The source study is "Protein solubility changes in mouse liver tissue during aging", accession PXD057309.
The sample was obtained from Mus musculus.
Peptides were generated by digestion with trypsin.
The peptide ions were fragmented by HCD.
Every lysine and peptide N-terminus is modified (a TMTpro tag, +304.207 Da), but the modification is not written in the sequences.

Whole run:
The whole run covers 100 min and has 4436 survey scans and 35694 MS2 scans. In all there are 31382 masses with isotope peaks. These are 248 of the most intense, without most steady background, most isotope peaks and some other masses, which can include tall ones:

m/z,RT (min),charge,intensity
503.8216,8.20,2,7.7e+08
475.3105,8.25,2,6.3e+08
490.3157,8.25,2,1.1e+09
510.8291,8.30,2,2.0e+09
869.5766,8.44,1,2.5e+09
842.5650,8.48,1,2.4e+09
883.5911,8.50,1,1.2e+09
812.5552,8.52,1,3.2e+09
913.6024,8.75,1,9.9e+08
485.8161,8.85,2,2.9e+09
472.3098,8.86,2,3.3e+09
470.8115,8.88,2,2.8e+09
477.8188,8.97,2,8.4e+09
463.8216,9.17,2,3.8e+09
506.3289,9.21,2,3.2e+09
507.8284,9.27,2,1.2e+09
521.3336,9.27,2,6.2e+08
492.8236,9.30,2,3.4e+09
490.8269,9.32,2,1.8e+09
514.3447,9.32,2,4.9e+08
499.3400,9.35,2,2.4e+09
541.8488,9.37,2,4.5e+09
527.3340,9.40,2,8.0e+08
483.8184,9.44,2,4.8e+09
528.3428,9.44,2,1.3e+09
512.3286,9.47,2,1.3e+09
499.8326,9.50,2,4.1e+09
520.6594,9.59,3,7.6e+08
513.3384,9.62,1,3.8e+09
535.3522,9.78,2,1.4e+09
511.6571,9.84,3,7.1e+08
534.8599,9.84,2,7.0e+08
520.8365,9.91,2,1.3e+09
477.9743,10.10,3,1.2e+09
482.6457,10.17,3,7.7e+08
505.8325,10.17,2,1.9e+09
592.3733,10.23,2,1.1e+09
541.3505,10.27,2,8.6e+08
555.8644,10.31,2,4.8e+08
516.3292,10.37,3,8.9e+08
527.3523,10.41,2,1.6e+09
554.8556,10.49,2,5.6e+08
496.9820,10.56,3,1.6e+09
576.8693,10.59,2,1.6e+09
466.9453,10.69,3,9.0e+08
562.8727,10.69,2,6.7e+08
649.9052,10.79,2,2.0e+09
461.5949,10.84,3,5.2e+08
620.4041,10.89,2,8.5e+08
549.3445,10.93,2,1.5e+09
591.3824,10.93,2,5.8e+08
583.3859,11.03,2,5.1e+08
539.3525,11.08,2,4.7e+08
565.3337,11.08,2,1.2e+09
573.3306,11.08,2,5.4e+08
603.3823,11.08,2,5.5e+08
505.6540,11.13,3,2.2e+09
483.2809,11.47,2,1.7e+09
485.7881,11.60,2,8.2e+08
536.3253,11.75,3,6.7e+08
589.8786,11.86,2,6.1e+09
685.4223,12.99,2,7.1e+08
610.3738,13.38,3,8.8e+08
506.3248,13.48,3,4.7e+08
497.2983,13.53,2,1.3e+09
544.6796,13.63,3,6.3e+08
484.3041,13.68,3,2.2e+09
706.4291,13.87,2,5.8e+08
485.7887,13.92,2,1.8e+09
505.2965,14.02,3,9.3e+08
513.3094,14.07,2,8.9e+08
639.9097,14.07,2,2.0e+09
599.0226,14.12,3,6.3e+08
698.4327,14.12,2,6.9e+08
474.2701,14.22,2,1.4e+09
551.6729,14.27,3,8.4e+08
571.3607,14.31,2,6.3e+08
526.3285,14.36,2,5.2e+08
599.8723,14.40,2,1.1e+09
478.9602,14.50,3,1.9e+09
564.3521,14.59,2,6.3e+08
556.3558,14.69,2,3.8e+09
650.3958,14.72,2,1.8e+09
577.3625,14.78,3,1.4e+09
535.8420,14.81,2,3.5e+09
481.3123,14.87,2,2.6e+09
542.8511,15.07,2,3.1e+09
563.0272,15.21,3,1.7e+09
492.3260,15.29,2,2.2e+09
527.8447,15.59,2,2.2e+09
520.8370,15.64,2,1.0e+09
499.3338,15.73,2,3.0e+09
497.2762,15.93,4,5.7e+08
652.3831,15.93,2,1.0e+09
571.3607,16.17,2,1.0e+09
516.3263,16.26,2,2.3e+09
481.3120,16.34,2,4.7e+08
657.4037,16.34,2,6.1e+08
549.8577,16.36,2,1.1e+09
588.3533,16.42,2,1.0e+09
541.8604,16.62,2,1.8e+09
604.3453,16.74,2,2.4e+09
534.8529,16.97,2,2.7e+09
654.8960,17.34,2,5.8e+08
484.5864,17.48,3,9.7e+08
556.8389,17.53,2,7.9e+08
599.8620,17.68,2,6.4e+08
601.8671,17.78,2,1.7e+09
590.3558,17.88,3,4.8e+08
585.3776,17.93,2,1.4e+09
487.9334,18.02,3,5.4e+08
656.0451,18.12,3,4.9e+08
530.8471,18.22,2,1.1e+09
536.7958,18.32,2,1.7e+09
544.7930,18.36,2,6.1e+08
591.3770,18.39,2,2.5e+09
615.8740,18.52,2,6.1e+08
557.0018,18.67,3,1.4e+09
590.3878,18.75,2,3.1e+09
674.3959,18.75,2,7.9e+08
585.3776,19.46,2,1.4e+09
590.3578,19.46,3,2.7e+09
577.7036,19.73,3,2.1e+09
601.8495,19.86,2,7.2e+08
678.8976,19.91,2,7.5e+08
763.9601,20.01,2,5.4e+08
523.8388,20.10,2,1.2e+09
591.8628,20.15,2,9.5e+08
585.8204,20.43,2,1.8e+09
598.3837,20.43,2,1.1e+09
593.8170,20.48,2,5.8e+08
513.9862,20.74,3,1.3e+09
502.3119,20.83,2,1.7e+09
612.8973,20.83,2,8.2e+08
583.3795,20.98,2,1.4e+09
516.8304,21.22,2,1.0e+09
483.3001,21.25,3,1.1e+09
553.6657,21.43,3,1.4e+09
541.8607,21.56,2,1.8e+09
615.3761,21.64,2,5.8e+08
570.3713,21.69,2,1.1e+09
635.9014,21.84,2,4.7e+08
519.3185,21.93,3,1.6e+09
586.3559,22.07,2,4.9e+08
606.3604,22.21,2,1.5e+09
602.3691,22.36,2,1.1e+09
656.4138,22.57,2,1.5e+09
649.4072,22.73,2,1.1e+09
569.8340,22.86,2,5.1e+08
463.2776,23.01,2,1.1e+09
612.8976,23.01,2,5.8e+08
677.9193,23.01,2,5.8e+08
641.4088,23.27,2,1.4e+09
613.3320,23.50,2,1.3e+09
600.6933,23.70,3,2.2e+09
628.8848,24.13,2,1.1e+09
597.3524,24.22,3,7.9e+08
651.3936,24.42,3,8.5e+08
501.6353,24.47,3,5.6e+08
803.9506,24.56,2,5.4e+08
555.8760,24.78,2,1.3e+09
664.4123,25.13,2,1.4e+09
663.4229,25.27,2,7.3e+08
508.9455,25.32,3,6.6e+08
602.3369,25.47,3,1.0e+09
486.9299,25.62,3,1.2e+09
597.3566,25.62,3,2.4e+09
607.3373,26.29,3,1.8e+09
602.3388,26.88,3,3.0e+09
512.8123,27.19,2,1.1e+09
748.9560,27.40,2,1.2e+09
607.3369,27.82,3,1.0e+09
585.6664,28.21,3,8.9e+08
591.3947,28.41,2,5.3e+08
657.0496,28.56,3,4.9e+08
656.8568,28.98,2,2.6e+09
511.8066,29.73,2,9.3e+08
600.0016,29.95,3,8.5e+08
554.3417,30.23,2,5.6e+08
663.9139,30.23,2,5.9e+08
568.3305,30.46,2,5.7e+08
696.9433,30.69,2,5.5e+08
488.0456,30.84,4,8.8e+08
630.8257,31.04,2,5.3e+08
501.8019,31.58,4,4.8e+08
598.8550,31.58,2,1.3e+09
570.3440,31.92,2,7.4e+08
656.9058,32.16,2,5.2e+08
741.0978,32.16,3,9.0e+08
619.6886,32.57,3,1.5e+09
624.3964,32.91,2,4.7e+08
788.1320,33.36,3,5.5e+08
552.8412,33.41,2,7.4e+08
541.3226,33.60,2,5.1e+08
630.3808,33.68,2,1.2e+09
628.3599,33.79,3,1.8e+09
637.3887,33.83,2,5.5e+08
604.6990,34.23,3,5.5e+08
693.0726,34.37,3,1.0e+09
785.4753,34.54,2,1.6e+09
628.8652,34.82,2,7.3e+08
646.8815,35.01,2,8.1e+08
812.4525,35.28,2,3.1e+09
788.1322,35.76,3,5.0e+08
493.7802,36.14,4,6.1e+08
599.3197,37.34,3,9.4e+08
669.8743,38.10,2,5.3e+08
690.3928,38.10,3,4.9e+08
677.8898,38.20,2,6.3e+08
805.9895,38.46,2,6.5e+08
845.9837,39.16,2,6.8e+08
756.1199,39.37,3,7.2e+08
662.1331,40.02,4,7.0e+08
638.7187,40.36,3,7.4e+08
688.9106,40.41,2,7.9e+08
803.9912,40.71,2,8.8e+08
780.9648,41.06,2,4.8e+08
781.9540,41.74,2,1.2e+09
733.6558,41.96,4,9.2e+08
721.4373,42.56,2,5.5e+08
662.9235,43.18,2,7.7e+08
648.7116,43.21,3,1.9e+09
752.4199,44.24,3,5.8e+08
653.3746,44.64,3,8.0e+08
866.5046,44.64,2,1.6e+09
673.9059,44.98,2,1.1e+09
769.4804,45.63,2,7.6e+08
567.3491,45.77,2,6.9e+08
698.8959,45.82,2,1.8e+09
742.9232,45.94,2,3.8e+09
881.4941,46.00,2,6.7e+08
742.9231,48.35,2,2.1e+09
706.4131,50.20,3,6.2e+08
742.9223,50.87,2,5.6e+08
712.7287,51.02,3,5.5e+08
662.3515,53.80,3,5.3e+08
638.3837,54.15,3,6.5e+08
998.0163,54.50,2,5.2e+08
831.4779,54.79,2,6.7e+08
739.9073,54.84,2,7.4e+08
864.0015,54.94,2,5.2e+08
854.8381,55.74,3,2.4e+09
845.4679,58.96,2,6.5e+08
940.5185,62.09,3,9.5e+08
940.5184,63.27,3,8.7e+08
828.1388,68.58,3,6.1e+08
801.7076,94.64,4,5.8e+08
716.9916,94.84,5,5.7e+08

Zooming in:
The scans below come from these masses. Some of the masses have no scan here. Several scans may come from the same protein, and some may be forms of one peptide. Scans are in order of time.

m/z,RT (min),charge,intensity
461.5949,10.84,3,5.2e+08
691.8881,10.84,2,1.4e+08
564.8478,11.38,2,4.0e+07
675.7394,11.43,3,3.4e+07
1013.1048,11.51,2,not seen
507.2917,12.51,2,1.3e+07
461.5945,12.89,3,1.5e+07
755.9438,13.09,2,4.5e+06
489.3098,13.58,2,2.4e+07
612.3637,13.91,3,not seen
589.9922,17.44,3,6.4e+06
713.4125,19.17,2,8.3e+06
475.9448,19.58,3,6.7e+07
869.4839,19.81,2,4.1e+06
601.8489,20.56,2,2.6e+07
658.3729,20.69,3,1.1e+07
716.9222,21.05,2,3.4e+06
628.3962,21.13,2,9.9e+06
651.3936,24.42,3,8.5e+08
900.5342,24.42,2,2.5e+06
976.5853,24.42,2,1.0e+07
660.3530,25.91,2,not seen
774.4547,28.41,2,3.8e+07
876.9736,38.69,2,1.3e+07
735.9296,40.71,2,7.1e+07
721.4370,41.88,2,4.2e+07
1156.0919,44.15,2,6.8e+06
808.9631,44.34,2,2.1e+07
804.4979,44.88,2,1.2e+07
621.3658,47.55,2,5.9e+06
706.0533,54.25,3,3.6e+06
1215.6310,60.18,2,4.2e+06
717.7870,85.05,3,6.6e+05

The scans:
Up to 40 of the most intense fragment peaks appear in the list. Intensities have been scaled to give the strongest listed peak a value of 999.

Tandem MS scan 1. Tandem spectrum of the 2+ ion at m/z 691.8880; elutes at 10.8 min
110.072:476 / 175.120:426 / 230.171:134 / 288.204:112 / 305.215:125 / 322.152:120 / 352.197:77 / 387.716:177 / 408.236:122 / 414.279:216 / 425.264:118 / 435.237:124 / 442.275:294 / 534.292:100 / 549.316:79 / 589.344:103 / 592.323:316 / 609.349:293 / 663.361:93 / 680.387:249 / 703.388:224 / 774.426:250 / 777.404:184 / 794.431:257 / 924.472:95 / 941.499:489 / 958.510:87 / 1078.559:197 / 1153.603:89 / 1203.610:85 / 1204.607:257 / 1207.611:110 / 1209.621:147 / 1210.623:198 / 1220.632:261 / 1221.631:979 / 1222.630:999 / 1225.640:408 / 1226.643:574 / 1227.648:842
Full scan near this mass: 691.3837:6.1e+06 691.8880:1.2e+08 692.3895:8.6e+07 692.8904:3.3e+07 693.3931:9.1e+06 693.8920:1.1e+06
Annotation: 175.120 y1+ +R; 288.204 y2+ +I; 425.264 y3+ +H; 609.349 y5+ +PS; 680.387 y6+ +A; 794.431 y7+ +N; 941.499 y8+ +F; 442.275 b1+ +H; 589.344 b2+ +F; 703.388 b3+ +N; 774.426 b4+ +A; 387.716 b4++; 958.510 b6+ +PS; 408.236 y3-NH3+; 592.323 y5-NH3+; 663.361 y6-NH3+; 777.404 y7-NH3+; 924.472 y8-NH3+; 414.279 a1+; 322.152 internal-PSH; 435.237 internal-PSHI; 110.072 immonium H; 305.215 tag ion
Candidates, best first:
1. HFNAPSHIR [99%]

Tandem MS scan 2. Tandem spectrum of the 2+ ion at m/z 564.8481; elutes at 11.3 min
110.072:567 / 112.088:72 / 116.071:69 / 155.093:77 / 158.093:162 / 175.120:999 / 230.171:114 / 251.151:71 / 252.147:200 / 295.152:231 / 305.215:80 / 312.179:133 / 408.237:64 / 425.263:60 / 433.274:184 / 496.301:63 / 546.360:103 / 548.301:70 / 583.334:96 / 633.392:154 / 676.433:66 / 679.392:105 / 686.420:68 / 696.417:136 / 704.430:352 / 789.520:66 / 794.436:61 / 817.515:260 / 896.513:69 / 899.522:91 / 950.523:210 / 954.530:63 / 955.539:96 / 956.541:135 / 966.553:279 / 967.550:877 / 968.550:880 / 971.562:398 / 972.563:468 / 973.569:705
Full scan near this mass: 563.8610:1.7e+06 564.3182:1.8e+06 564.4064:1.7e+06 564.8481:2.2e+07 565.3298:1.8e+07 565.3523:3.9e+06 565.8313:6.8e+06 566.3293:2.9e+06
Annotation: 175.120 y1+ +R; 312.179 y2+ +H; 425.263 y3+ +L; 496.301 y4+ +A; 583.334 y5+ +S; 696.417 y6+ +L; 433.274 b1+ +Q; 546.360 b2+ +L; 633.392 b3+ +S; 704.430 b4+ +A; 817.515 b5+ +L; 158.093 y1-NH3+; 295.152 y2-NH3+; 408.237 y3-NH3+; 679.392 y6-NH3+; 686.420 b4-H2O+; 676.433 a4+; 789.520 a5+; 251.151 internal-LH; 110.072 immonium H; 112.088 immonium R-NH3; 305.215 tag ion
Candidates, best first:
1. QLSALHR [99%]

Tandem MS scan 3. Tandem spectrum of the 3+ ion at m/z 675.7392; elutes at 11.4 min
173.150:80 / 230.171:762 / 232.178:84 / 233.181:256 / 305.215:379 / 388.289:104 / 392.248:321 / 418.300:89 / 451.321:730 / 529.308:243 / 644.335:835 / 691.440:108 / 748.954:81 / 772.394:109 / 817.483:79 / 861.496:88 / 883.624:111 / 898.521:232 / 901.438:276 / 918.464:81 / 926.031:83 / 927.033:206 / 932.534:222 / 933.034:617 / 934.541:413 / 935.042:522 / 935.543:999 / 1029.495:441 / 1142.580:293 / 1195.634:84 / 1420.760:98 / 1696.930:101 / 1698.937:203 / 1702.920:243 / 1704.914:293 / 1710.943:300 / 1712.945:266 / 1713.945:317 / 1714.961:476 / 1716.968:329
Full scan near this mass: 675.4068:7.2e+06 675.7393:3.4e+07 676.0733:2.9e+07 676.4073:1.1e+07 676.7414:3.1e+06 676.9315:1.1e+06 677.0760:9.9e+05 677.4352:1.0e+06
Annotation: 451.321 y1+ +K; 883.624 y2+ +K; 691.440 y6++; 748.954 y7++ +D; 817.483 y8++ +H; 392.248 b1+ +S; 529.308 b2+ +H; 644.335 b3+ +D; 772.394 b4+ +Q; 901.438 b5+ +E; 1029.495 b6+ +Q; 1142.580 b7+ +L; 305.215 tag ion
Candidates, best first:
1. SHDQEQLKK [99%]

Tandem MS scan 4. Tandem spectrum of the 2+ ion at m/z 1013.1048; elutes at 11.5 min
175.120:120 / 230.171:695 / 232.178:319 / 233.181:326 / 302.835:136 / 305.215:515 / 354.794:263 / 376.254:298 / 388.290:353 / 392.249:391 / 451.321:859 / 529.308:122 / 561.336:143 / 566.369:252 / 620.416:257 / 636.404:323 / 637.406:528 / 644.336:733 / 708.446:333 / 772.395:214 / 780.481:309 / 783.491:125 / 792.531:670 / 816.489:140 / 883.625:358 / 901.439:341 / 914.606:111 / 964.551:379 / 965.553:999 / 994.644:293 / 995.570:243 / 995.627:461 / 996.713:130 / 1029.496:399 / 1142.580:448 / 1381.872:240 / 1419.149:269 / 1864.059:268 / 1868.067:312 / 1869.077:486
Same neutral mass as scan 3, at another charge and at about the same time. Recurring here: scan 3's b2+, b3+, b4+, b5+, b6+, b7+, y1+ and y2+.
Annotation: 451.321 y1+ +K; 883.625 y2+ +K; 996.713 y3+ +L; 1381.872 y6+ +QEQ; 392.249 b1+ +S; 529.308 b2+ +H; 644.336 b3+ +D; 772.395 b4+ +Q; 901.439 b5+ +E; 1029.496 b6+ +Q; 1142.580 b7+ +L; 305.215 tag ion
Candidates, best first:
1. SHDQEQLKK [99%]

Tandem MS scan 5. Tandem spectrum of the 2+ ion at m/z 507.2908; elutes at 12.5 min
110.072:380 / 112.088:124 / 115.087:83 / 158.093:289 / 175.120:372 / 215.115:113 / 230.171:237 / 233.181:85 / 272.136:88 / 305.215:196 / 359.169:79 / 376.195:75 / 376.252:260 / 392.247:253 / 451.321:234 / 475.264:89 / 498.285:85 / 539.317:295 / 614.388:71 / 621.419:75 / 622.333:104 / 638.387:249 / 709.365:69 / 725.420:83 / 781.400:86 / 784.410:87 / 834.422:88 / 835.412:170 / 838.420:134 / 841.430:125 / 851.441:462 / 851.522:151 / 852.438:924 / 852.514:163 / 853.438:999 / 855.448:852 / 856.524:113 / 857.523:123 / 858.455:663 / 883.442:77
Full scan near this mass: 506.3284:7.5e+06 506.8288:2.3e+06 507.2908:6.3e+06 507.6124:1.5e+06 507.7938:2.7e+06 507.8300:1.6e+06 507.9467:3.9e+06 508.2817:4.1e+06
Annotation: 175.120 y1+ +R; 376.195 y4+ +SGG; 475.264 y5+ +V; 622.333 y6+ +F; 392.247 b1+ +S; 539.317 b2+ +F; 638.387 b3+ +V; 725.420 b4+ +S; 158.093 y1-NH3+; 215.115 y2-NH3+; 272.136 y3-NH3+; 359.169 y4-NH3+; 498.285 p-H2O++; 112.088 immonium R-NH3; 305.215 tag ion
Candidates, best first:
1. SFVSGGR [99%]

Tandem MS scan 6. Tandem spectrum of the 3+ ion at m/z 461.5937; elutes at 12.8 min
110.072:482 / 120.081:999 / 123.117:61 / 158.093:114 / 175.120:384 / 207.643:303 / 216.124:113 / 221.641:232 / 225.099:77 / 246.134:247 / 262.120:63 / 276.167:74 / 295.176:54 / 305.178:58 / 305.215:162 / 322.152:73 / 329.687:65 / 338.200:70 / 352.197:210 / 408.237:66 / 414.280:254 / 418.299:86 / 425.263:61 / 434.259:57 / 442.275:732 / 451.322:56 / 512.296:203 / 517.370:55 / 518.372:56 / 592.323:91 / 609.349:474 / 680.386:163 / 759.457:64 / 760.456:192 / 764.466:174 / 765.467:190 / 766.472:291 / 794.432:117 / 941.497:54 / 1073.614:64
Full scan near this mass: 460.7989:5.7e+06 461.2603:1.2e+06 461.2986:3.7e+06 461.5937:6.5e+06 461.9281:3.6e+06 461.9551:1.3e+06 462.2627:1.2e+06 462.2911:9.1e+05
Same neutral mass as scan 1, in a different charge state, but 2 min later. The peaks in common include scan 1's b1+, y1+, y3+, y5+, y6+, y7+ and y8+.
Annotation: 175.120 y1+ +R; 425.263 y3+ +HI; 512.296 y4+ +S; 609.349 y5+ +P; 305.178 y5++; 680.386 y6+ +A; 794.432 y7+ +N; 941.497 y8+ +F; 442.275 b1+ +H; 221.641 b1++; 295.176 b2++ +F; 352.197 b3++ +N; 158.093 y1-NH3+; 408.237 y3-NH3+; 592.323 y5-NH3+; 414.280 a1+; 225.099 internal-SH; 262.120 internal-FN; 322.152 internal-PSH; 110.072 immonium H; 120.081 immonium F; 305.215 tag ion
Candidates, best first:
1. HFNAPSHIR [99%]

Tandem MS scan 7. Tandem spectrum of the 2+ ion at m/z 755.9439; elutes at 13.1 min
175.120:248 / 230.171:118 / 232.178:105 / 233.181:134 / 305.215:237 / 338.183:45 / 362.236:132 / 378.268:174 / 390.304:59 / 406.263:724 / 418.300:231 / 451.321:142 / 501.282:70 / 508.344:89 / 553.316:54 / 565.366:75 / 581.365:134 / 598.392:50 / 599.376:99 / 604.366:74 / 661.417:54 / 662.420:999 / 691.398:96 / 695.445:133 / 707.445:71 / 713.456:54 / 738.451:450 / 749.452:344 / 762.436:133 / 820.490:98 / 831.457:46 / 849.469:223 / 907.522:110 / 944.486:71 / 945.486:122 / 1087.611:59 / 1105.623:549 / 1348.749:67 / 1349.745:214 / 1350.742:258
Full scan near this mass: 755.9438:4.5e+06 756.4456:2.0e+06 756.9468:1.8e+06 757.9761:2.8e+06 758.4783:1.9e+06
Annotation: 451.321 y1+ +K; 508.344 y2+ +G; 565.366 y3+ +G; 662.420 y4+ +P; 749.452 y5+ +S; 820.490 y6+ +A; 907.522 y7+ +S; 1105.623 y9+ +PT; 553.316 y9++; 406.263 b1+ +T; 604.366 b3+ +PT; 691.398 b4+ +S; 762.436 b5+ +A; 849.469 b6+ +S; 1087.611 y9-H2O+; 831.457 b6-H2O+; 378.268 a1+; 305.215 tag ion
Candidates, best first:
1. TPTSASPGGK [99%]

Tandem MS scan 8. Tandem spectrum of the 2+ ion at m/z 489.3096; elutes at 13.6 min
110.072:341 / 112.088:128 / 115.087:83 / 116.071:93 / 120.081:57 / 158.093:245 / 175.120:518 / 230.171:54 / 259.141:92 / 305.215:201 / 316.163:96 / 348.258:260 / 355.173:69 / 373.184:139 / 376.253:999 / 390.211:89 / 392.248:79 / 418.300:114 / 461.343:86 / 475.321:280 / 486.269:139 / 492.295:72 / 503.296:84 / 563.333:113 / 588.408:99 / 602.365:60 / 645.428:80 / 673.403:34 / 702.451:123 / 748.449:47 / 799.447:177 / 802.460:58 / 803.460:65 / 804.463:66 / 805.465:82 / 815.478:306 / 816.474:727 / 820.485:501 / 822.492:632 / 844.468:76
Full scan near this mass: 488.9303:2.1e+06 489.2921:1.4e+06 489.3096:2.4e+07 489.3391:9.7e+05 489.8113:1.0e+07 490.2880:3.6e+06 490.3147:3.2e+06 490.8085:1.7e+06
Annotation: 175.120 y1+ +R; 390.211 y4+ +GGT; 503.296 y5+ +L; 602.365 y6+ +V; 376.253 b1+ +A; 475.321 b2+ +V; 588.408 b3+ +L; 645.428 b4+ +G; 702.451 b5+ +G; 158.093 y1-NH3+; 259.141 y2-NH3+; 316.163 y3-NH3+; 373.184 y4-NH3+; 486.269 y5-NH3+; 348.258 a1+; 112.088 immonium R-NH3; 305.215 tag ion
Candidates, best first:
1. AVLGGTR [99%]

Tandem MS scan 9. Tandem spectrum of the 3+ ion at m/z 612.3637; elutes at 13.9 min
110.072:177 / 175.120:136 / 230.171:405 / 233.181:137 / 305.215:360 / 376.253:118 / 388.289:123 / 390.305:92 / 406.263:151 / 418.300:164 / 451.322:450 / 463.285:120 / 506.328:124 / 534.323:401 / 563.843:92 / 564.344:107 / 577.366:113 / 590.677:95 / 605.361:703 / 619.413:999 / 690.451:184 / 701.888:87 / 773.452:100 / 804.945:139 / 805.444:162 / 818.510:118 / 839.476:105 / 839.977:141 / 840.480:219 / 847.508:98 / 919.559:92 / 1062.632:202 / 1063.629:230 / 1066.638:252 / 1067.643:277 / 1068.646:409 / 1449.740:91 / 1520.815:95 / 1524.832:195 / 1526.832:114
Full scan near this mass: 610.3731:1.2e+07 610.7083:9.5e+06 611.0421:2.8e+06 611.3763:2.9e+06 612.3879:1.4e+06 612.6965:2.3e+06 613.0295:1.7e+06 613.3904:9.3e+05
Annotation: 451.322 y1+ +K; 418.300 b1+ +I; 390.305 a1+; 110.072 immonium H; 305.215 tag ion
Candidates, best first:
1. IIEEAHSSGRK [60%]
2. another sequence or form [40%]

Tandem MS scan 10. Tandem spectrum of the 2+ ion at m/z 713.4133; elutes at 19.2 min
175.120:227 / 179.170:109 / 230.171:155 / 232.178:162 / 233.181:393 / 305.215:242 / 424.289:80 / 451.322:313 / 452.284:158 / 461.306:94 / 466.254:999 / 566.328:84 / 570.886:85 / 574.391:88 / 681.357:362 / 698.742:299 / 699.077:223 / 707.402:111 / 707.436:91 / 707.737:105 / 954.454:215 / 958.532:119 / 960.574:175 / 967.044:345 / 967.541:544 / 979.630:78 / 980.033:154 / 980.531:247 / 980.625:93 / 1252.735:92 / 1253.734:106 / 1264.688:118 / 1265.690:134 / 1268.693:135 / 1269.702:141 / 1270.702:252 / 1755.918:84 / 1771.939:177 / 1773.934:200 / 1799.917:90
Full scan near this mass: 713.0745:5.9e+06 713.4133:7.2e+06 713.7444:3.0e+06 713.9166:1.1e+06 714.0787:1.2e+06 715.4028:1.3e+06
Annotation: 175.120 y1+ +R; 466.254 y4+ +GPH; 461.306 b2+ +GV; 574.391 b3+ +L; 960.574 b7+; 305.215 tag ion
Candidates, best first:
1. GVLLSADGPHR [90%]

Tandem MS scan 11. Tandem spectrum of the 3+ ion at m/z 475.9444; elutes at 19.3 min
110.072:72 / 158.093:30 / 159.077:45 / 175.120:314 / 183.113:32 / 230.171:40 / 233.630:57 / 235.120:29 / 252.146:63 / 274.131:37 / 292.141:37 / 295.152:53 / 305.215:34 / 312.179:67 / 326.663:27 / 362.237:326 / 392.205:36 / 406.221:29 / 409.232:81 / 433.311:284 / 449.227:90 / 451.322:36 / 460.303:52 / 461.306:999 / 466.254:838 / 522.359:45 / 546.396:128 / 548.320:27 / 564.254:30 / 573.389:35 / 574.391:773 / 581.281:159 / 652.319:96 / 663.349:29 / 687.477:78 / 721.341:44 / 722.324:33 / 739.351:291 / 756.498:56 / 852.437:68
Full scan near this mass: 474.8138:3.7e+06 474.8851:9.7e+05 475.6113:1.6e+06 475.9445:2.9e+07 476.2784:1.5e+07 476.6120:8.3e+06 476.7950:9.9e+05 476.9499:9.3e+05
The same neutral mass as scan 10, at another charge and at about the same time. The peaks in common include that scan's b2+, b3+, y1+ and y4+.
Annotation: 175.120 y1+ +R; 312.179 y2+ +H; 409.232 y3+ +P; 466.254 y4+ +G; 233.630 y4++; 581.281 y5+ +D; 652.319 y6+ +A; 326.663 y6++; 739.351 y7+ +S; 852.437 y8+ +L; 362.237 b1+ +G; 461.306 b2+ +V; 574.391 b3+ +L; 687.477 b4+ +L; 158.093 y1-NH3+; 295.152 y2-NH3+; 392.205 y3-NH3+; 449.227 y4-NH3+; 564.254 y5-NH3+; 721.341 y7-H2O+; 722.324 y7-NH3+; 756.498 b5-H2O+; 433.311 a2+; 546.396 a3+; 159.077 internal-SA; 235.120 internal-PH; 292.141 internal-GPH; 110.072 immonium H; 305.215 tag ion
Candidates, best first:
1. GVLLSADGPHR [99%]

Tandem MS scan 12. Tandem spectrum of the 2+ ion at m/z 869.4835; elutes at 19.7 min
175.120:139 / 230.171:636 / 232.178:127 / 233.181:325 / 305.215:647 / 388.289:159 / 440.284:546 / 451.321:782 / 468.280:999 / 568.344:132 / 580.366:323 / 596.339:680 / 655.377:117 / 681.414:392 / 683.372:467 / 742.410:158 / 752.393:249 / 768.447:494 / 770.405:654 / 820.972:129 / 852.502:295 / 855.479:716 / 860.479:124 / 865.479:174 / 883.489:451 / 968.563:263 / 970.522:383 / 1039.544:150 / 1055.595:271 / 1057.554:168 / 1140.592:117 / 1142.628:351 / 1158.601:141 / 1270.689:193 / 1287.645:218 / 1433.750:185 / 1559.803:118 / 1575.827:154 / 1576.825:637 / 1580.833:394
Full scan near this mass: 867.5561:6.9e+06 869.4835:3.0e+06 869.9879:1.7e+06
Annotation: 451.321 y1+ +K; 580.366 y2+ +E; 681.414 y3+ +T; 768.447 y4+ +S; 855.479 y5+ +S; 968.563 y6+ +L; 1055.595 y7+ +S; 1142.628 y8+ +S; 1270.689 y9+ +Q; 468.280 b1+ +Y; 596.339 b2+ +Q; 683.372 b3+ +S; 770.405 b4+ +S; 883.489 b5+ +L; 970.522 b6+ +S; 1057.554 b7+ +S; 1158.601 b8+ +T; 1287.645 b9+ +E; 752.393 b4-H2O+; 865.479 b5-H2O+; 1039.544 b7-H2O+; 1140.592 b8-H2O+; 440.284 a1+; 568.344 a2+; 655.377 a3+; 742.410 a4+; 860.479 p-H2O++; 305.215 tag ion
Candidates, best first:
1. YQSSLSSTEK [99%]

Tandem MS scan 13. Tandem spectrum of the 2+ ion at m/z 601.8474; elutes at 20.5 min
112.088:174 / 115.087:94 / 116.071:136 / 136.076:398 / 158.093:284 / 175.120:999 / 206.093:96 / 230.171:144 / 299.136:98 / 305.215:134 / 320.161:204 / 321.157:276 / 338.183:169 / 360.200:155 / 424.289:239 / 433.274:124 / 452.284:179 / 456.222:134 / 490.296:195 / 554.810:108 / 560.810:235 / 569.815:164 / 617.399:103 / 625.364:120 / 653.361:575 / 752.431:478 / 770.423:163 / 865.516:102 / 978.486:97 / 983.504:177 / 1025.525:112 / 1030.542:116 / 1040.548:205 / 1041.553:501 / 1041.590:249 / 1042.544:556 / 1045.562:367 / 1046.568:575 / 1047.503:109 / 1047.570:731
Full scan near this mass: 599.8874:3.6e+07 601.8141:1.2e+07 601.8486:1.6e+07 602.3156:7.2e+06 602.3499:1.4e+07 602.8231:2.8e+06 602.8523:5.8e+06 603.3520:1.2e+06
Annotation: 175.120 y1+ +R; 338.183 y2+ +Y; 770.423 y6+; 433.274 b1+ +Q; 490.296 b2+ +G; 653.361 b3+ +Y; 752.431 b4+ +V; 865.516 b5+ +I; 158.093 y1-NH3+; 321.157 y2-NH3+; 625.364 a3+; 320.161 internal-GYV; 112.088 immonium R-NH3; 136.076 immonium Y; 305.215 tag ion
Candidates, best first:
1. QGYVIYR [99%]

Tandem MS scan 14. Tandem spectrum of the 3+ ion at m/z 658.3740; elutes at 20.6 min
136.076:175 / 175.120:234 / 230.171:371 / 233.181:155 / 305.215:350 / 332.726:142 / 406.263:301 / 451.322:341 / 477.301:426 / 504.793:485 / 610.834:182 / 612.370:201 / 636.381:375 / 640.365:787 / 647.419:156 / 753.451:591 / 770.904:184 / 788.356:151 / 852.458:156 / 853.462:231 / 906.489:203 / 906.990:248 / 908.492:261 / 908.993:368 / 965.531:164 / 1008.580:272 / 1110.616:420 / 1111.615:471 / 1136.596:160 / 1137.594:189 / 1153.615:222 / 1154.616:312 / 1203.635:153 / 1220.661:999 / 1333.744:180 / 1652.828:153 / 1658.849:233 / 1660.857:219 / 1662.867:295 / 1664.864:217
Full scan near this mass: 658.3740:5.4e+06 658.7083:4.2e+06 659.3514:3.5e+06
Annotation: 451.322 y1+ +K; 332.726 y3++ +GR; 1008.580 y6+ +NTE; 504.793 y6++; 1220.661 y8+ +PD; 610.834 y8++; 1333.744 y9+ +L; 406.263 b1+ +T; 477.301 b2+ +A; 640.365 b3+ +Y; 753.451 b4+ +L; 965.531 b6+ +PD; 647.419 y3-NH3+; 1203.635 y8-NH3+; 612.370 a3+; 136.076 immonium Y; 305.215 tag ion
Candidates, best first:
1. TAYLPDNTEGRK [99%]

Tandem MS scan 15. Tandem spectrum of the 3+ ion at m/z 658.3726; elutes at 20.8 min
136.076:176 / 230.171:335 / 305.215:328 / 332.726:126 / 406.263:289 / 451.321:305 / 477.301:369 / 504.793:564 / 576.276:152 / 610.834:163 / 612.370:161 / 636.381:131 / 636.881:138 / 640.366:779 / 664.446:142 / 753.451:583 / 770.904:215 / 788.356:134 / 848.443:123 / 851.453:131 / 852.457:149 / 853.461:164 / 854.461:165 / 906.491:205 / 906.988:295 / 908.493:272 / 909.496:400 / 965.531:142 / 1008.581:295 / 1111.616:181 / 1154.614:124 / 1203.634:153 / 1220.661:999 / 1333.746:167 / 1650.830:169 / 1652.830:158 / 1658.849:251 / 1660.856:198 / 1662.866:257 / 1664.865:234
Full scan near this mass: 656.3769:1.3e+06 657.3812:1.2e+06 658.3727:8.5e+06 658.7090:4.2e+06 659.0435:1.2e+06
The same precursor as scan 14 and at about the same time. Shared peaks include that scan's b6+, y1+, y3++, y6+, y6++, y8+, y8++ and y9+.
Annotation: 451.321 y1+ +K; 664.446 y3+ +GR; 332.726 y3++; 1008.581 y6+ +NTE; 504.793 y6++; 1220.661 y8+ +PD; 610.834 y8++; 1333.746 y9+ +L; 406.263 b1+ +T; 477.301 b2+ +A; 640.366 b3+ +Y; 753.451 b4+ +L; 965.531 b6+ +PD; 1203.634 y8-NH3+; 612.370 a3+; 136.076 immonium Y; 305.215 tag ion
Candidates, best first:
1. TAYLPDNTEGRK [99%]

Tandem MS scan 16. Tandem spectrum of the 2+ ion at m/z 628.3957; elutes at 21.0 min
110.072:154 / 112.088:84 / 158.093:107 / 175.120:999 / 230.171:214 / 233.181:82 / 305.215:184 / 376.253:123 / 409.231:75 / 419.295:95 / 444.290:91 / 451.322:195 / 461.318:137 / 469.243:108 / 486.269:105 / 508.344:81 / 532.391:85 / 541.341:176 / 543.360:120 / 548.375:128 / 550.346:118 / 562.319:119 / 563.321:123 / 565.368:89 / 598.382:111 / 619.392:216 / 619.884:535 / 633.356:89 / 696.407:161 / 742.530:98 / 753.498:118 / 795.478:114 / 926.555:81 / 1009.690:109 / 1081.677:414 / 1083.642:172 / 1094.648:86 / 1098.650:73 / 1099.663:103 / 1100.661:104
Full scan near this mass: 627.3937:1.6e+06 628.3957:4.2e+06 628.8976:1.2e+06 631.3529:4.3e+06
Annotation: 175.120 y1+ +R; 486.269 y4+ +PVD; 696.407 y6+ +PI; 795.478 y7+ +V; 461.318 b1+ +R; 1081.677 b7+; 541.341 b7++; 158.093 y1-NH3+; 469.243 y4-NH3+; 543.360 b2-NH3+; 753.498 b4-NH3+; 532.391 a2+; 619.392 p-H2O++; 619.884 p-NH3++; 112.088 immonium R-NH3; 305.215 tag ion
Candidates, best first:
1. RVPIPVDR [95%]

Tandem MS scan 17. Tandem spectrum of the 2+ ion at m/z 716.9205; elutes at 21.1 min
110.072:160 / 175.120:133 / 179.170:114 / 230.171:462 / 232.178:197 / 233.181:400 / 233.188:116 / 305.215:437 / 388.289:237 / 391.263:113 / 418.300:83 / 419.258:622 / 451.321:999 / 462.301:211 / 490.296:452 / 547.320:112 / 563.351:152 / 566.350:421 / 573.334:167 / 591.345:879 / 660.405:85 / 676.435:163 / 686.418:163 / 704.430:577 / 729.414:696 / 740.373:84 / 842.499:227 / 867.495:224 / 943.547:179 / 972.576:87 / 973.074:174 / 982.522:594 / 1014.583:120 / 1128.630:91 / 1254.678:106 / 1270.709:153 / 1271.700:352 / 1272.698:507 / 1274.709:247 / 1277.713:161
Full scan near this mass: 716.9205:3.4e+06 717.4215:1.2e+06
Annotation: 451.321 y1+ +K; 566.350 y2+ +D; 729.414 y3+ +Y; 842.499 y4+ +I; 943.547 y5+ +T; 1014.583 y6+ +A; 419.258 b1+ +N; 490.296 b2+ +A; 591.345 b3+ +T; 704.430 b4+ +I; 867.495 b5+ +Y; 982.522 b6+ +D; 573.334 b3-H2O+; 686.418 b4-H2O+; 391.263 a1+; 462.301 a2+; 563.351 a3+; 676.435 a4+; 305.215 tag ion
Candidates, best first:
1. NATIYDK [99%]

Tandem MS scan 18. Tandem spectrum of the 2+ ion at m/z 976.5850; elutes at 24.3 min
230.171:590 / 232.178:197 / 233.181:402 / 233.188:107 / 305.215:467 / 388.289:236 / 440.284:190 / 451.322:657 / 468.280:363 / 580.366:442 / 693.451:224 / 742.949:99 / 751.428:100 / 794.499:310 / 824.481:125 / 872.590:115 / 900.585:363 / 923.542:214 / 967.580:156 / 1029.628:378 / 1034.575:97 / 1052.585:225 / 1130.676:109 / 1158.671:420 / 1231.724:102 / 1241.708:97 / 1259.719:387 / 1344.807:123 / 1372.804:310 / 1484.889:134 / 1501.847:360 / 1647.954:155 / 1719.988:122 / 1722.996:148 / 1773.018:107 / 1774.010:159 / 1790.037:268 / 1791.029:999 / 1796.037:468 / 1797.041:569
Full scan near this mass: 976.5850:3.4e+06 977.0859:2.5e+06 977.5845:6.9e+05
Annotation: 451.322 y1+ +K; 580.366 y2+ +E; 693.451 y3+ +I; 794.499 y4+ +T; 923.542 y5+ +E; 1052.585 y6+ +E; 1484.889 y7+ +K; 742.949 y7++; 468.280 b1+ +Y; 900.585 b2+ +K; 1029.628 b3+ +E; 1158.671 b4+ +E; 1259.719 b5+ +T; 1372.804 b6+ +I; 1501.847 b7+ +E; 751.428 b7++; 1034.575 y6-H2O+; 1241.708 b5-H2O+; 440.284 a1+; 872.590 a2+; 1130.676 a4+; 1231.724 a5+; 1344.807 a6+; 967.580 p-H2O++; 305.215 tag ion
Candidates, best first:
1. YKEETIEK [99%]

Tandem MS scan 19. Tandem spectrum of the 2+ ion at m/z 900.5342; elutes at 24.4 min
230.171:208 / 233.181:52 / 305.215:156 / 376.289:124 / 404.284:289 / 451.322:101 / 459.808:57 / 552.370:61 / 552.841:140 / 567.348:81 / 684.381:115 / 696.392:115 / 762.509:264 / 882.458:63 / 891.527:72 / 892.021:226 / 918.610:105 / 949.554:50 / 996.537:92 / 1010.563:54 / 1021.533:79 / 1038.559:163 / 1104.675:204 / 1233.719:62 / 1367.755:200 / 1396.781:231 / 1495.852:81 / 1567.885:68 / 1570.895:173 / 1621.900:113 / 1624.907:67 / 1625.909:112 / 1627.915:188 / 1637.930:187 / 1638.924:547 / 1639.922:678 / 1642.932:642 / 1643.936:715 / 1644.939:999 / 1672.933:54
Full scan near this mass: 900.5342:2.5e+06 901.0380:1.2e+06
Annotation: 451.322 y1+ +K; 552.370 y2+ +T; 762.509 y4+ +PL; 918.610 y5+ +R; 459.808 y5++; 1104.675 y7+ +GE; 552.841 y7++; 1233.719 y8+ +E; 1396.781 y9+ +Y; 404.284 b1+ +V; 567.348 b2+ +Y; 696.392 b3+ +E; 882.458 b5+ +GE; 1038.559 b6+ +R; 1021.533 b6-NH3+; 376.289 a1+; 1010.563 a6+; 891.527 p-H2O++; 892.021 p-NH3++; 305.215 tag ion
Candidates, best first:
1. VYEGERPLTK [99%]

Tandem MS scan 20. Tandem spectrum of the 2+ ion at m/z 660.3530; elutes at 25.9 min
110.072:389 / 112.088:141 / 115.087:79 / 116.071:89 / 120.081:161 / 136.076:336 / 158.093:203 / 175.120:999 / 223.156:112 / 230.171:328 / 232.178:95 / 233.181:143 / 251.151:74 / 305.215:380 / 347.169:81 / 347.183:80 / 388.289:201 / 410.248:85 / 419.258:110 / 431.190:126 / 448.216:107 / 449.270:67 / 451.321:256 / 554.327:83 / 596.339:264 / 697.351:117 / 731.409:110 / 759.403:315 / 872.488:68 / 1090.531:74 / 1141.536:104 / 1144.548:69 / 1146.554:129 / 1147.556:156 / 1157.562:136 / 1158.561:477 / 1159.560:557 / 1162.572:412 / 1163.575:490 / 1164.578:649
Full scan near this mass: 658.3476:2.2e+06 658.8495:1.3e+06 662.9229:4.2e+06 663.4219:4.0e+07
Annotation: 175.120 y1+ +R; 347.169 y3+ +GD; 448.216 y4+ +T; 449.270 b2+ +GS; 596.339 b3+ +F; 759.403 b4+ +Y; 872.488 b5+ +I; 158.093 y1-NH3+; 431.190 y4-NH3+; 731.409 a4+; 112.088 immonium R-NH3; 120.081 immonium F; 136.076 immonium Y; 305.215 tag ion
Candidates, best first:
1. GSFYITGDR [99%]

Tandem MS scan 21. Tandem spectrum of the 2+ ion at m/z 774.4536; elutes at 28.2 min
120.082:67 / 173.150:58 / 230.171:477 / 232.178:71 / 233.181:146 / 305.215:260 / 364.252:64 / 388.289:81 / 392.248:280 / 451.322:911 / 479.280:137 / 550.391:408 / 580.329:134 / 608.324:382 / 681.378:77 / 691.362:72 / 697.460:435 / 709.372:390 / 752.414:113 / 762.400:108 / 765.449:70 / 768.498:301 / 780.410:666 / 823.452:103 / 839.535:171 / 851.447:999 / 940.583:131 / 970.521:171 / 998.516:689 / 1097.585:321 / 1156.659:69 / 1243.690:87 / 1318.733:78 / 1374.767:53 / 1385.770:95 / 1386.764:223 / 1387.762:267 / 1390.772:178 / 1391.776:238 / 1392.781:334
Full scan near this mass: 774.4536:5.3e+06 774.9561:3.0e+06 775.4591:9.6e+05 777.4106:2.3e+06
Annotation: 451.322 y1+ +K; 550.391 y2+ +V; 697.460 y3+ +F; 768.498 y4+ +A; 839.535 y5+ +A; 940.583 y6+ +T; 1156.659 y8+ +SE; 392.248 b1+ +S; 479.280 b2+ +S; 608.324 b3+ +E; 709.372 b4+ +T; 780.410 b5+ +A; 851.447 b6+ +A; 998.516 b7+ +F; 1097.585 b8+ +V; 691.362 b4-H2O+; 762.400 b5-H2O+; 364.252 a1+; 580.329 a3+; 681.378 a4+; 752.414 a5+; 823.452 a6+; 970.521 a7+; 765.449 p-H2O++; 120.082 immonium F; 305.215 tag ion
Candidates, best first:
1. SSETAAFVK [99%]

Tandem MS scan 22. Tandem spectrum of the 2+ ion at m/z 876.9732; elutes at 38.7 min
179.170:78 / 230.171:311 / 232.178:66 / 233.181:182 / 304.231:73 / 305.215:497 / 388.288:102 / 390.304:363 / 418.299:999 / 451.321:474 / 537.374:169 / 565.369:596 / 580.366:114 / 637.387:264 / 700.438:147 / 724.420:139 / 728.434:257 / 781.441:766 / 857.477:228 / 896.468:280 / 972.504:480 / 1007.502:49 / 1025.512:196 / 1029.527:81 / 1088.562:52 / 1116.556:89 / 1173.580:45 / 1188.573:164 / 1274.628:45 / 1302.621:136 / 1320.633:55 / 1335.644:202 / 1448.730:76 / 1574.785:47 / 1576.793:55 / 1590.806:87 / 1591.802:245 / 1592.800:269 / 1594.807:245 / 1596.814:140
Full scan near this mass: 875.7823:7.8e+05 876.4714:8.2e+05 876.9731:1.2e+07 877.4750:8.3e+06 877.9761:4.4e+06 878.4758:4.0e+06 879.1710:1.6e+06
Annotation: 451.321 y1+ +K; 580.366 y2+ +E; 637.387 y3+ +G; 724.420 y4+ +S; 781.441 y5+ +G; 896.468 y6+ +D; 1025.512 y7+ +E; 1188.573 y8+ +Y; 1335.644 y9+ +F; 418.299 b1+ +L; 565.369 b2+ +F; 728.434 b3+ +Y; 857.477 b4+ +E; 972.504 b5+ +D; 1029.527 b6+ +G; 1116.556 b7+ +S; 1173.580 b8+ +G; 1302.621 b9+ +E; 1007.502 y7-H2O+; 390.304 a1+; 537.374 a2+; 700.438 a3+; 1088.562 a7+; 1274.628 a9+; 305.215 tag ion
Candidates, best first:
1. LFYEDGSGEK [99%]

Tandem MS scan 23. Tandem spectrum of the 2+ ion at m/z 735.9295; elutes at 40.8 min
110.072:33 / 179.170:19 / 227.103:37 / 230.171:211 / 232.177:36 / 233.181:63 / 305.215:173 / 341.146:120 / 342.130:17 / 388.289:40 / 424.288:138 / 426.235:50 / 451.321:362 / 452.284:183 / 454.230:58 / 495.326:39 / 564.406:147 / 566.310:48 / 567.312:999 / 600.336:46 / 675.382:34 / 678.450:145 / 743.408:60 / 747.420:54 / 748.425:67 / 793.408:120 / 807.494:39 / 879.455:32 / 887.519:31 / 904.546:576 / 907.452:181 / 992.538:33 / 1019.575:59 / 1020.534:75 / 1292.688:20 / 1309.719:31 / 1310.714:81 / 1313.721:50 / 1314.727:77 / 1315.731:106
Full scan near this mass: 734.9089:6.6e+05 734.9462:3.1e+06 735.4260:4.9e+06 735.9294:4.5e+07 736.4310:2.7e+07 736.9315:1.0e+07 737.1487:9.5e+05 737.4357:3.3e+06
Annotation: 451.321 y1+ +K; 564.406 y2+ +I; 678.450 y3+ +N; 807.494 y4+ +E; 904.546 y5+ +P; 1019.575 y6+ +D; 452.284 b1+ +F; 567.312 b2+ +D; 793.408 b4+ +PE; 907.452 b5+ +N; 1020.534 b6+ +I; 887.519 y5-NH3+; 424.288 a1+; 879.455 a5+; 992.538 a6+; 227.103 internal-PE; 341.146 internal-PEN; 342.130 internal-DPE; 454.230 internal-PENI; 305.215 tag ion
Candidates, best first:
1. FDPENIK [99%]

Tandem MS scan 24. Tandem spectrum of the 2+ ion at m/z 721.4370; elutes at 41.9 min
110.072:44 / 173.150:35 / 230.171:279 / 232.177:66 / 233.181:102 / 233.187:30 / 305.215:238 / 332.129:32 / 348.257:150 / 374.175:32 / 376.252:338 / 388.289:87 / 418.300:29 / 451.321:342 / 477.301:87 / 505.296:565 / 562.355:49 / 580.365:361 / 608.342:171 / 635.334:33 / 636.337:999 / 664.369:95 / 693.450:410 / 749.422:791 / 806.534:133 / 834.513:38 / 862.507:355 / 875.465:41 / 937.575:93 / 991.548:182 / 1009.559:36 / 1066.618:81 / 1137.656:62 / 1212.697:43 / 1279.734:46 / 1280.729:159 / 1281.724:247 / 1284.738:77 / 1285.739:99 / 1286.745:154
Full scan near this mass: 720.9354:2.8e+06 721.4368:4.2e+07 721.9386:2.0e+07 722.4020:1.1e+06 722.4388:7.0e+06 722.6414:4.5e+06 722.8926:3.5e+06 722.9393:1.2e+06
Annotation: 451.321 y1+ +K; 580.365 y2+ +E; 693.450 y3+ +I; 806.534 y4+ +I; 937.575 y5+ +M; 1066.618 y6+ +E; 376.252 b1+ +A; 505.296 b2+ +E; 636.337 b3+ +M; 749.422 b4+ +I; 862.507 b5+ +I; 991.548 b6+ +E; 562.355 y2-H2O+; 348.257 a1+; 477.301 a2+; 608.342 a3+; 834.513 a5+; 374.175 internal-EMI; 305.215 tag ion
Candidates, best first:
1. AEMIIEK [99%]

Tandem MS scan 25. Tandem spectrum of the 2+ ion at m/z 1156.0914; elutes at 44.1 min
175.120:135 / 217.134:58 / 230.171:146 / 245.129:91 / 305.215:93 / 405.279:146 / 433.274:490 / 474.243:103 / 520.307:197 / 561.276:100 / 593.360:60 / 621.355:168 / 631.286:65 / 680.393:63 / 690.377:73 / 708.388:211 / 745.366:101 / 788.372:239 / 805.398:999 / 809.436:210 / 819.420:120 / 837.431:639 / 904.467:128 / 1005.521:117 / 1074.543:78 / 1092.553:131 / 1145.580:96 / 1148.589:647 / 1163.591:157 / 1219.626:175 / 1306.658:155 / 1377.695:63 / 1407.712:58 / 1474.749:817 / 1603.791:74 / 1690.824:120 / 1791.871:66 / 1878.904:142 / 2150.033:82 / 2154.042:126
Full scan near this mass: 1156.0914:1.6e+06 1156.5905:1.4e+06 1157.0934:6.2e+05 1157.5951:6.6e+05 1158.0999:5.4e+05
Annotation: 175.120 y1+ +R; 474.243 y5+; 561.276 y6+ +S; 805.398 y8+ +PF; 904.467 y9+ +V; 1148.589 y11+ +PF; 1219.626 y12+ +A; 1306.658 y13+ +S; 1377.695 y14+ +A; 1474.749 y15+ +P; 1603.791 y16+ +E; 1690.824 y17+ +S; 1791.871 y18+ +T; 1878.904 y19+ +S; 433.274 b1+ +Q; 520.307 b2+ +S; 621.355 b3+ +T; 708.388 b4+ +S; 837.431 b5+ +E; 1005.521 b7+ +PA; 1092.553 b8+ +S; 1163.591 b9+ +A; 1407.712 b11+ +PF; 788.372 y8-NH3+; 690.377 b4-H2O+; 819.420 b5-H2O+; 1074.543 b8-H2O+; 1145.580 b9-H2O+; 405.279 a1+; 593.360 a3+; 680.393 a4+; 809.436 a5+; 217.134 internal-PF-CO; 245.129 internal-PF; 305.215 tag ion
Candidates, best first:
1. QSTSEPASAPFVPFSGGGQR [99%]

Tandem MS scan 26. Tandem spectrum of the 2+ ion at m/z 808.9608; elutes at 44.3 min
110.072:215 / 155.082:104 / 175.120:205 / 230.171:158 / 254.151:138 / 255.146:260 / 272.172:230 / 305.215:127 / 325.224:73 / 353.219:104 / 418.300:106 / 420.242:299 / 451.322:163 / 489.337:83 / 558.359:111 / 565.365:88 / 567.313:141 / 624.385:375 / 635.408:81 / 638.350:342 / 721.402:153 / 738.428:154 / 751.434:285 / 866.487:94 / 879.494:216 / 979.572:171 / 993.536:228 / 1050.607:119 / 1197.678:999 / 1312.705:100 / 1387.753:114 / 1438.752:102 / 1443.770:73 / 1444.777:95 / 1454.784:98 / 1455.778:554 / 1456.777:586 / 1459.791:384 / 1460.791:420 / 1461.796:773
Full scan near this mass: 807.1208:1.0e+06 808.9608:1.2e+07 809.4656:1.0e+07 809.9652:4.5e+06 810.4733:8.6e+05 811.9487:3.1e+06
Annotation: 175.120 y1+ +R; 272.172 y2+ +P; 624.385 y6+; 738.428 y7+ +N; 866.487 y8+ +Q; 979.572 y9+ +L; 1050.607 y10+ +A; 1197.678 y11+ +F; 420.242 b1+ +D; 567.313 b2+ +F; 638.350 b3+ +A; 751.434 b4+ +L; 879.494 b5+ +Q; 993.536 b6+ +N; 255.146 y2-NH3+; 721.402 y7-NH3+; 155.082 internal-PG; 254.151 internal-PGV; 353.219 internal-PGVV; 305.215 tag ion
Candidates, best first:
1. DFALQNPGVVPR [99%]

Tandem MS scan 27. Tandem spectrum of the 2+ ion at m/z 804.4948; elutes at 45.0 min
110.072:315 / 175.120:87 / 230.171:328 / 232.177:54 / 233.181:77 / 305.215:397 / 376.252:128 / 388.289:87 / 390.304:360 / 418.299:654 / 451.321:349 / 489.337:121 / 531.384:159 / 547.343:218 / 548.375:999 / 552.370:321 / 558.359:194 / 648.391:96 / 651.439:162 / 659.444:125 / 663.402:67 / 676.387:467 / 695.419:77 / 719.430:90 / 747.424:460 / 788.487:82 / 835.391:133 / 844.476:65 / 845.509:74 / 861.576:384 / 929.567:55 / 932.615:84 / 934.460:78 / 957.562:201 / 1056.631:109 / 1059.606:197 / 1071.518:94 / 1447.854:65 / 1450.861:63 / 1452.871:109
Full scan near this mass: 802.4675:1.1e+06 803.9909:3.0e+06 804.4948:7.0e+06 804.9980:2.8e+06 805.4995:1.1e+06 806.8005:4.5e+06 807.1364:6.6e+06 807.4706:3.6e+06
Annotation: 451.321 y1+ +K; 552.370 y2+ +T; 651.439 y3+ +V; 861.576 y5+ +PL; 932.615 y6+ +A; 418.299 b1+ +L; 547.343 b2+ +E; 676.387 b3+ +E; 747.424 b4+ +A; 844.476 b5+ +P; 957.562 b6+ +L; 1056.631 b7+ +V; 390.304 a1+; 648.391 a3+; 719.430 a4+; 929.567 a6+; 305.215 tag ion
Candidates, best first:
1. LEEAPLVTK [90%]
Probably mixed in: ILQEGVDPK/2 at m/z 803.99, with 531.384 b2+; 548.375 y2+; 659.444 b3+; 663.402 y3+; 788.487 b4+; 845.509 b5+; 1059.606 b7+

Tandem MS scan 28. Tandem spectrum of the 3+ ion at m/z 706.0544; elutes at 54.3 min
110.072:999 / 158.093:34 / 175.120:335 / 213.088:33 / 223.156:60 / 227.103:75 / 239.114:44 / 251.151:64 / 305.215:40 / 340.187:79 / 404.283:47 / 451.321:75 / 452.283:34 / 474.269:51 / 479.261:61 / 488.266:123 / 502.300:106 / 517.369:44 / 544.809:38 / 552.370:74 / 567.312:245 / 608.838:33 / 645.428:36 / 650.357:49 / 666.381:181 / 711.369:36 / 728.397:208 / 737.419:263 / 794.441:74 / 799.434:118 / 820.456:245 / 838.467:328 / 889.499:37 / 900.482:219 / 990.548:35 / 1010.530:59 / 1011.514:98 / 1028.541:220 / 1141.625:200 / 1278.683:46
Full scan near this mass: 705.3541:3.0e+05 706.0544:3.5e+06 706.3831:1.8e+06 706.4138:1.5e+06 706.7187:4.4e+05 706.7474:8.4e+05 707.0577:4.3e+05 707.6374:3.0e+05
Annotation: 175.120 y1+ +R; 502.300 y4+ +LVD; 728.397 y6+ +PE; 799.434 y7+ +A; 900.482 y8+ +T; 1028.541 y9+ +Q; 1141.625 y10+ +L; 1278.683 y11+ +H; 452.283 b1+ +F; 567.312 b2+ +D; 666.381 b3+ +V; 737.419 b4+ +A; 838.467 b5+ +T; 488.266 b6++ +H; 544.809 b7++ +L; 608.838 b8++ +Q; 158.093 y1-NH3+; 711.369 y6-NH3+; 1010.530 y9-H2O+; 1011.514 y9-NH3+; 820.456 b5-H2O+; 479.261 b6-H2O++; 650.357 b9-H2O++; 223.156 internal-HL-CO; 227.103 internal-PE; 239.114 internal-TH; 251.151 internal-HL; 340.187 internal-PEL; 110.072 immonium H; 305.215 tag ion
Candidates, best first:
1. FDVATHLQTAPELVDR [99%]

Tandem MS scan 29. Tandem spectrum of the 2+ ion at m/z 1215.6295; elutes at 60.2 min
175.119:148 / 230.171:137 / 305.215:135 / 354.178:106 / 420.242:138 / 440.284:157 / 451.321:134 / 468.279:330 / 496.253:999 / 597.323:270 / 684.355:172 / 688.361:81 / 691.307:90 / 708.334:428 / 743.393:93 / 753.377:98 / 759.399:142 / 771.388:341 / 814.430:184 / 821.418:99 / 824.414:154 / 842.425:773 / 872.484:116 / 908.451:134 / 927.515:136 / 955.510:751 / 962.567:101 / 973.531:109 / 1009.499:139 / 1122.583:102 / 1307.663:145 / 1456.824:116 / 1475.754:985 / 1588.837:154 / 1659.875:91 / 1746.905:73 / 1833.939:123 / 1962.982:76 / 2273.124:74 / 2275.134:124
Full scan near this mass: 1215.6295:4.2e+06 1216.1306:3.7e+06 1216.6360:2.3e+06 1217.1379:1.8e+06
Annotation: 175.119 y1+ +R; 496.253 y4+ +YAS; 708.334 y6+ +PD; 821.418 y7+ +L; 908.451 y8+ +S; 1009.499 y9+ +T; 1122.583 y10+ +L; 1307.663 y12+ +GQ; 1475.754 y14+ +PA; 1588.837 y15+ +L; 1659.875 y16+ +A; 1746.905 y17+ +S; 1833.939 y18+ +S; 1962.982 y19+ +E; 468.279 b1+ +Y; 597.323 b2+ +E; 684.355 b3+ +S; 771.388 b4+ +S; 842.425 b5+ +A; 955.510 b6+ +L; 691.307 y6-NH3+; 753.377 b4-H2O+; 824.414 b5-H2O+; 440.284 a1+; 743.393 a4+; 814.430 a5+; 927.515 a6+; 354.178 internal-PAGQ; 305.215 tag ion
Candidates, best first:
1. YESSALPAGQLTSLPDYASR [99%]

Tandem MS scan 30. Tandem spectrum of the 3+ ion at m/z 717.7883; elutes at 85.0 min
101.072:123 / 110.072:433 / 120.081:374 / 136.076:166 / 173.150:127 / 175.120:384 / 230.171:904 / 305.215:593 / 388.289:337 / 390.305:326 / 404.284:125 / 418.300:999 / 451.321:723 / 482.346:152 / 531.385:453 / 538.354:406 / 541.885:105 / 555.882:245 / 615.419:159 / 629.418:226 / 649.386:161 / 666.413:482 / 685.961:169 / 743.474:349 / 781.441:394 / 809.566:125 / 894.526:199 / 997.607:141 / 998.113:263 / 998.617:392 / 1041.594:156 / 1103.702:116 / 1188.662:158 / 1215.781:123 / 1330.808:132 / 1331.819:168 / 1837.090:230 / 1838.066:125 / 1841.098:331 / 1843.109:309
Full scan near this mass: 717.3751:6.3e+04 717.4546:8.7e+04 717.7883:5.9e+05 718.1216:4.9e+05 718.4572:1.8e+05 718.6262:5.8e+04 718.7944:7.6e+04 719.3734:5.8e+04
Annotation: 451.321 y1+ +K; 538.354 y2+ +S; 666.413 y3+ +Q; 781.441 y4+ +D; 894.526 y5+ +I; 1041.594 y6+ +F; 1188.662 y7+ +F; 418.300 b1+ +L; 531.385 b2+ +I; 482.346 b3++ +K; 555.882 b4++ +F; 629.418 b5++ +F; 685.961 b6++ +I; 743.474 b7++ +D; 649.386 y3-NH3+; 390.305 a1+; 101.072 immonium Q; 120.081 immonium F; 305.215 tag ion
Candidates, best first:
1. LIKFFIDQSK [99%]

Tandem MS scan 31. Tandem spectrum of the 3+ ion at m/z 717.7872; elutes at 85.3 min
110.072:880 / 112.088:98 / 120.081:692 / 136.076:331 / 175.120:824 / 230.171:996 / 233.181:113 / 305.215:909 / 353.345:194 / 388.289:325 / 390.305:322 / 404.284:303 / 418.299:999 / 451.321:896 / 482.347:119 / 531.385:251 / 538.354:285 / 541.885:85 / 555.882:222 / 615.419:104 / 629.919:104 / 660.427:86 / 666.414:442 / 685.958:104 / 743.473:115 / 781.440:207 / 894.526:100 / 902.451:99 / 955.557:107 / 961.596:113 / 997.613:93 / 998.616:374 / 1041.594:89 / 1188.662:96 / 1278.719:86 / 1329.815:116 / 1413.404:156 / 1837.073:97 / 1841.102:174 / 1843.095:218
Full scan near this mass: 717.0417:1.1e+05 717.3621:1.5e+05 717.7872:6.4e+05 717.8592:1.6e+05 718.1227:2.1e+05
Same precursor as scan 30 and at about the same time. The peaks in common include that scan's b7++, y1+, y2+, y3+, y4+, y5+, y6+ and y7+.
Annotation: 451.321 y1+ +K; 538.354 y2+ +S; 666.414 y3+ +Q; 781.440 y4+ +D; 894.526 y5+ +I; 1041.594 y6+ +F; 1188.662 y7+ +F; 418.299 b1+ +L; 531.385 b2+ +I; 482.347 b3++ +K; 555.882 b4++ +F; 685.958 b6++ +FI; 743.473 b7++ +D; 390.305 a1+; 120.081 immonium F; 305.215 tag ion
Candidates, best first:
1. LIKFFIDQSK [99%]

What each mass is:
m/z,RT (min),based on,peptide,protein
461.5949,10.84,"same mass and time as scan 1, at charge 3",HFNAPSHIR,Rpl26
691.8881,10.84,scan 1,HFNAPSHIR,Rpl26
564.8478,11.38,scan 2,QLSALHR,Rpl15
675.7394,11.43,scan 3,SHDQEQLKK,Acsm3
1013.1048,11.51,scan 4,SHDQEQLKK,Acsm3
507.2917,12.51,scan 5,SFVSGGR,Plxnb2
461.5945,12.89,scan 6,HFNAPSHIR,Rpl26
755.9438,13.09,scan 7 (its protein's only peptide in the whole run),TPTSASPGGK,Nifk (rests on one peptide)
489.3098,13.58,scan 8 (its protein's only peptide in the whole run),AVLGGTR,Tpst2 (rests on one peptide)
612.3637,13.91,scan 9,IIEEAHSSGRK (uncertain),"Etnppl, if the peptide is right"
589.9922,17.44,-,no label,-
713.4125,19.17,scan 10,GVLLSADGPHR,Etnppl
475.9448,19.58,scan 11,GVLLSADGPHR,Etnppl
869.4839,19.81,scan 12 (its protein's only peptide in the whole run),YQSSLSSTEK,Erap1 (rests on one peptide)
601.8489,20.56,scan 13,QGYVIYR,Rpl15
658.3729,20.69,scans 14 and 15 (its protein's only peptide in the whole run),TAYLPDNTEGRK,Dtx3l (rests on one peptide)
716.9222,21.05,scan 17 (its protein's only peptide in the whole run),NATIYDK,Pld1 (rests on one peptide)
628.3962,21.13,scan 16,RVPIPVDR,Gpd2
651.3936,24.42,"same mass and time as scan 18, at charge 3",YKEETIEK,Rpl26
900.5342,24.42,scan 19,VYEGERPLTK,Hspa5
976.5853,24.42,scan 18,YKEETIEK,Rpl26
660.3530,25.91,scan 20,GSFYITGDR,Acsm3
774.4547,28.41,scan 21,SSETAAFVK,Scpep1
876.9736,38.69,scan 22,LFYEDGSGEK,Plxnb2
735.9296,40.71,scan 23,FDPENIK,Cyp4f14
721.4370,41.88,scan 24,AEMIIEK,Scpep1
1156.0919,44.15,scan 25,QSTSEPASAPFVPFSGGGQR,Aspscr1
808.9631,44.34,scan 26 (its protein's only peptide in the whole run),DFALQNPGVVPR,Igfals (rests on one peptide)
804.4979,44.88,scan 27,LEEAPLVTK,Aspscr1
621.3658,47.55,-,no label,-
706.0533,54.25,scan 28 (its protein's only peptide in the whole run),FDVATHLQTAPELVDR,Utp11 (rests on one peptide)
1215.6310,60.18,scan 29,YESSALPAGQLTSLPDYASR,Trap1
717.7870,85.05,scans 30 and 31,LIKFFIDQSK,Trap1

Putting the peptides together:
- Scans 1, 6 and 18: 2 peptides of Large ribosomal subunit protein uL24 (Rpl26, P61255). These scans cover residues 18-26 and 135-142 of its 145 residues.
- Scans 2 and 13: 2 peptides of Large ribosomal subunit protein eL15 (Rpl15, Q9CZM2). These scans cover residues 32-38 and 57-63 of its 204 residues.
- Scans 3, 4 and 20: 2 peptides of Acyl-coenzyme A synthetase ACSM3, mitochondrial (Acsm3, Q3UNX5). These scans cover residues 448-456 and 526-534 of its 580 residues.
- Scans 5 and 22: 2 peptides of Plexin-B2 (Plxnb2, B2RXS4). These scans cover residues 132-141 and 996-1002 of its 1842 residues.
- Scans 21 and 24: 2 peptides of Retinoid-inducible serine carboxypeptidase (Scpep1, Q920A5). These scans cover residues 256-262 and 408-416 of its 452 residues.
- Scans 25 and 27: 2 peptides of Tether containing UBX domain for GLUT4 (Aspscr1, Q8VBT9). These scans cover residues 247-266 and 362-370 of its 550 residues.
- Scans 29, 30 and 31: 2 peptides of Heat shock protein 75 kDa, mitochondrial (Trap1, Q9CQN1). These scans cover residues 424-433 and 472-491 of its 706 residues.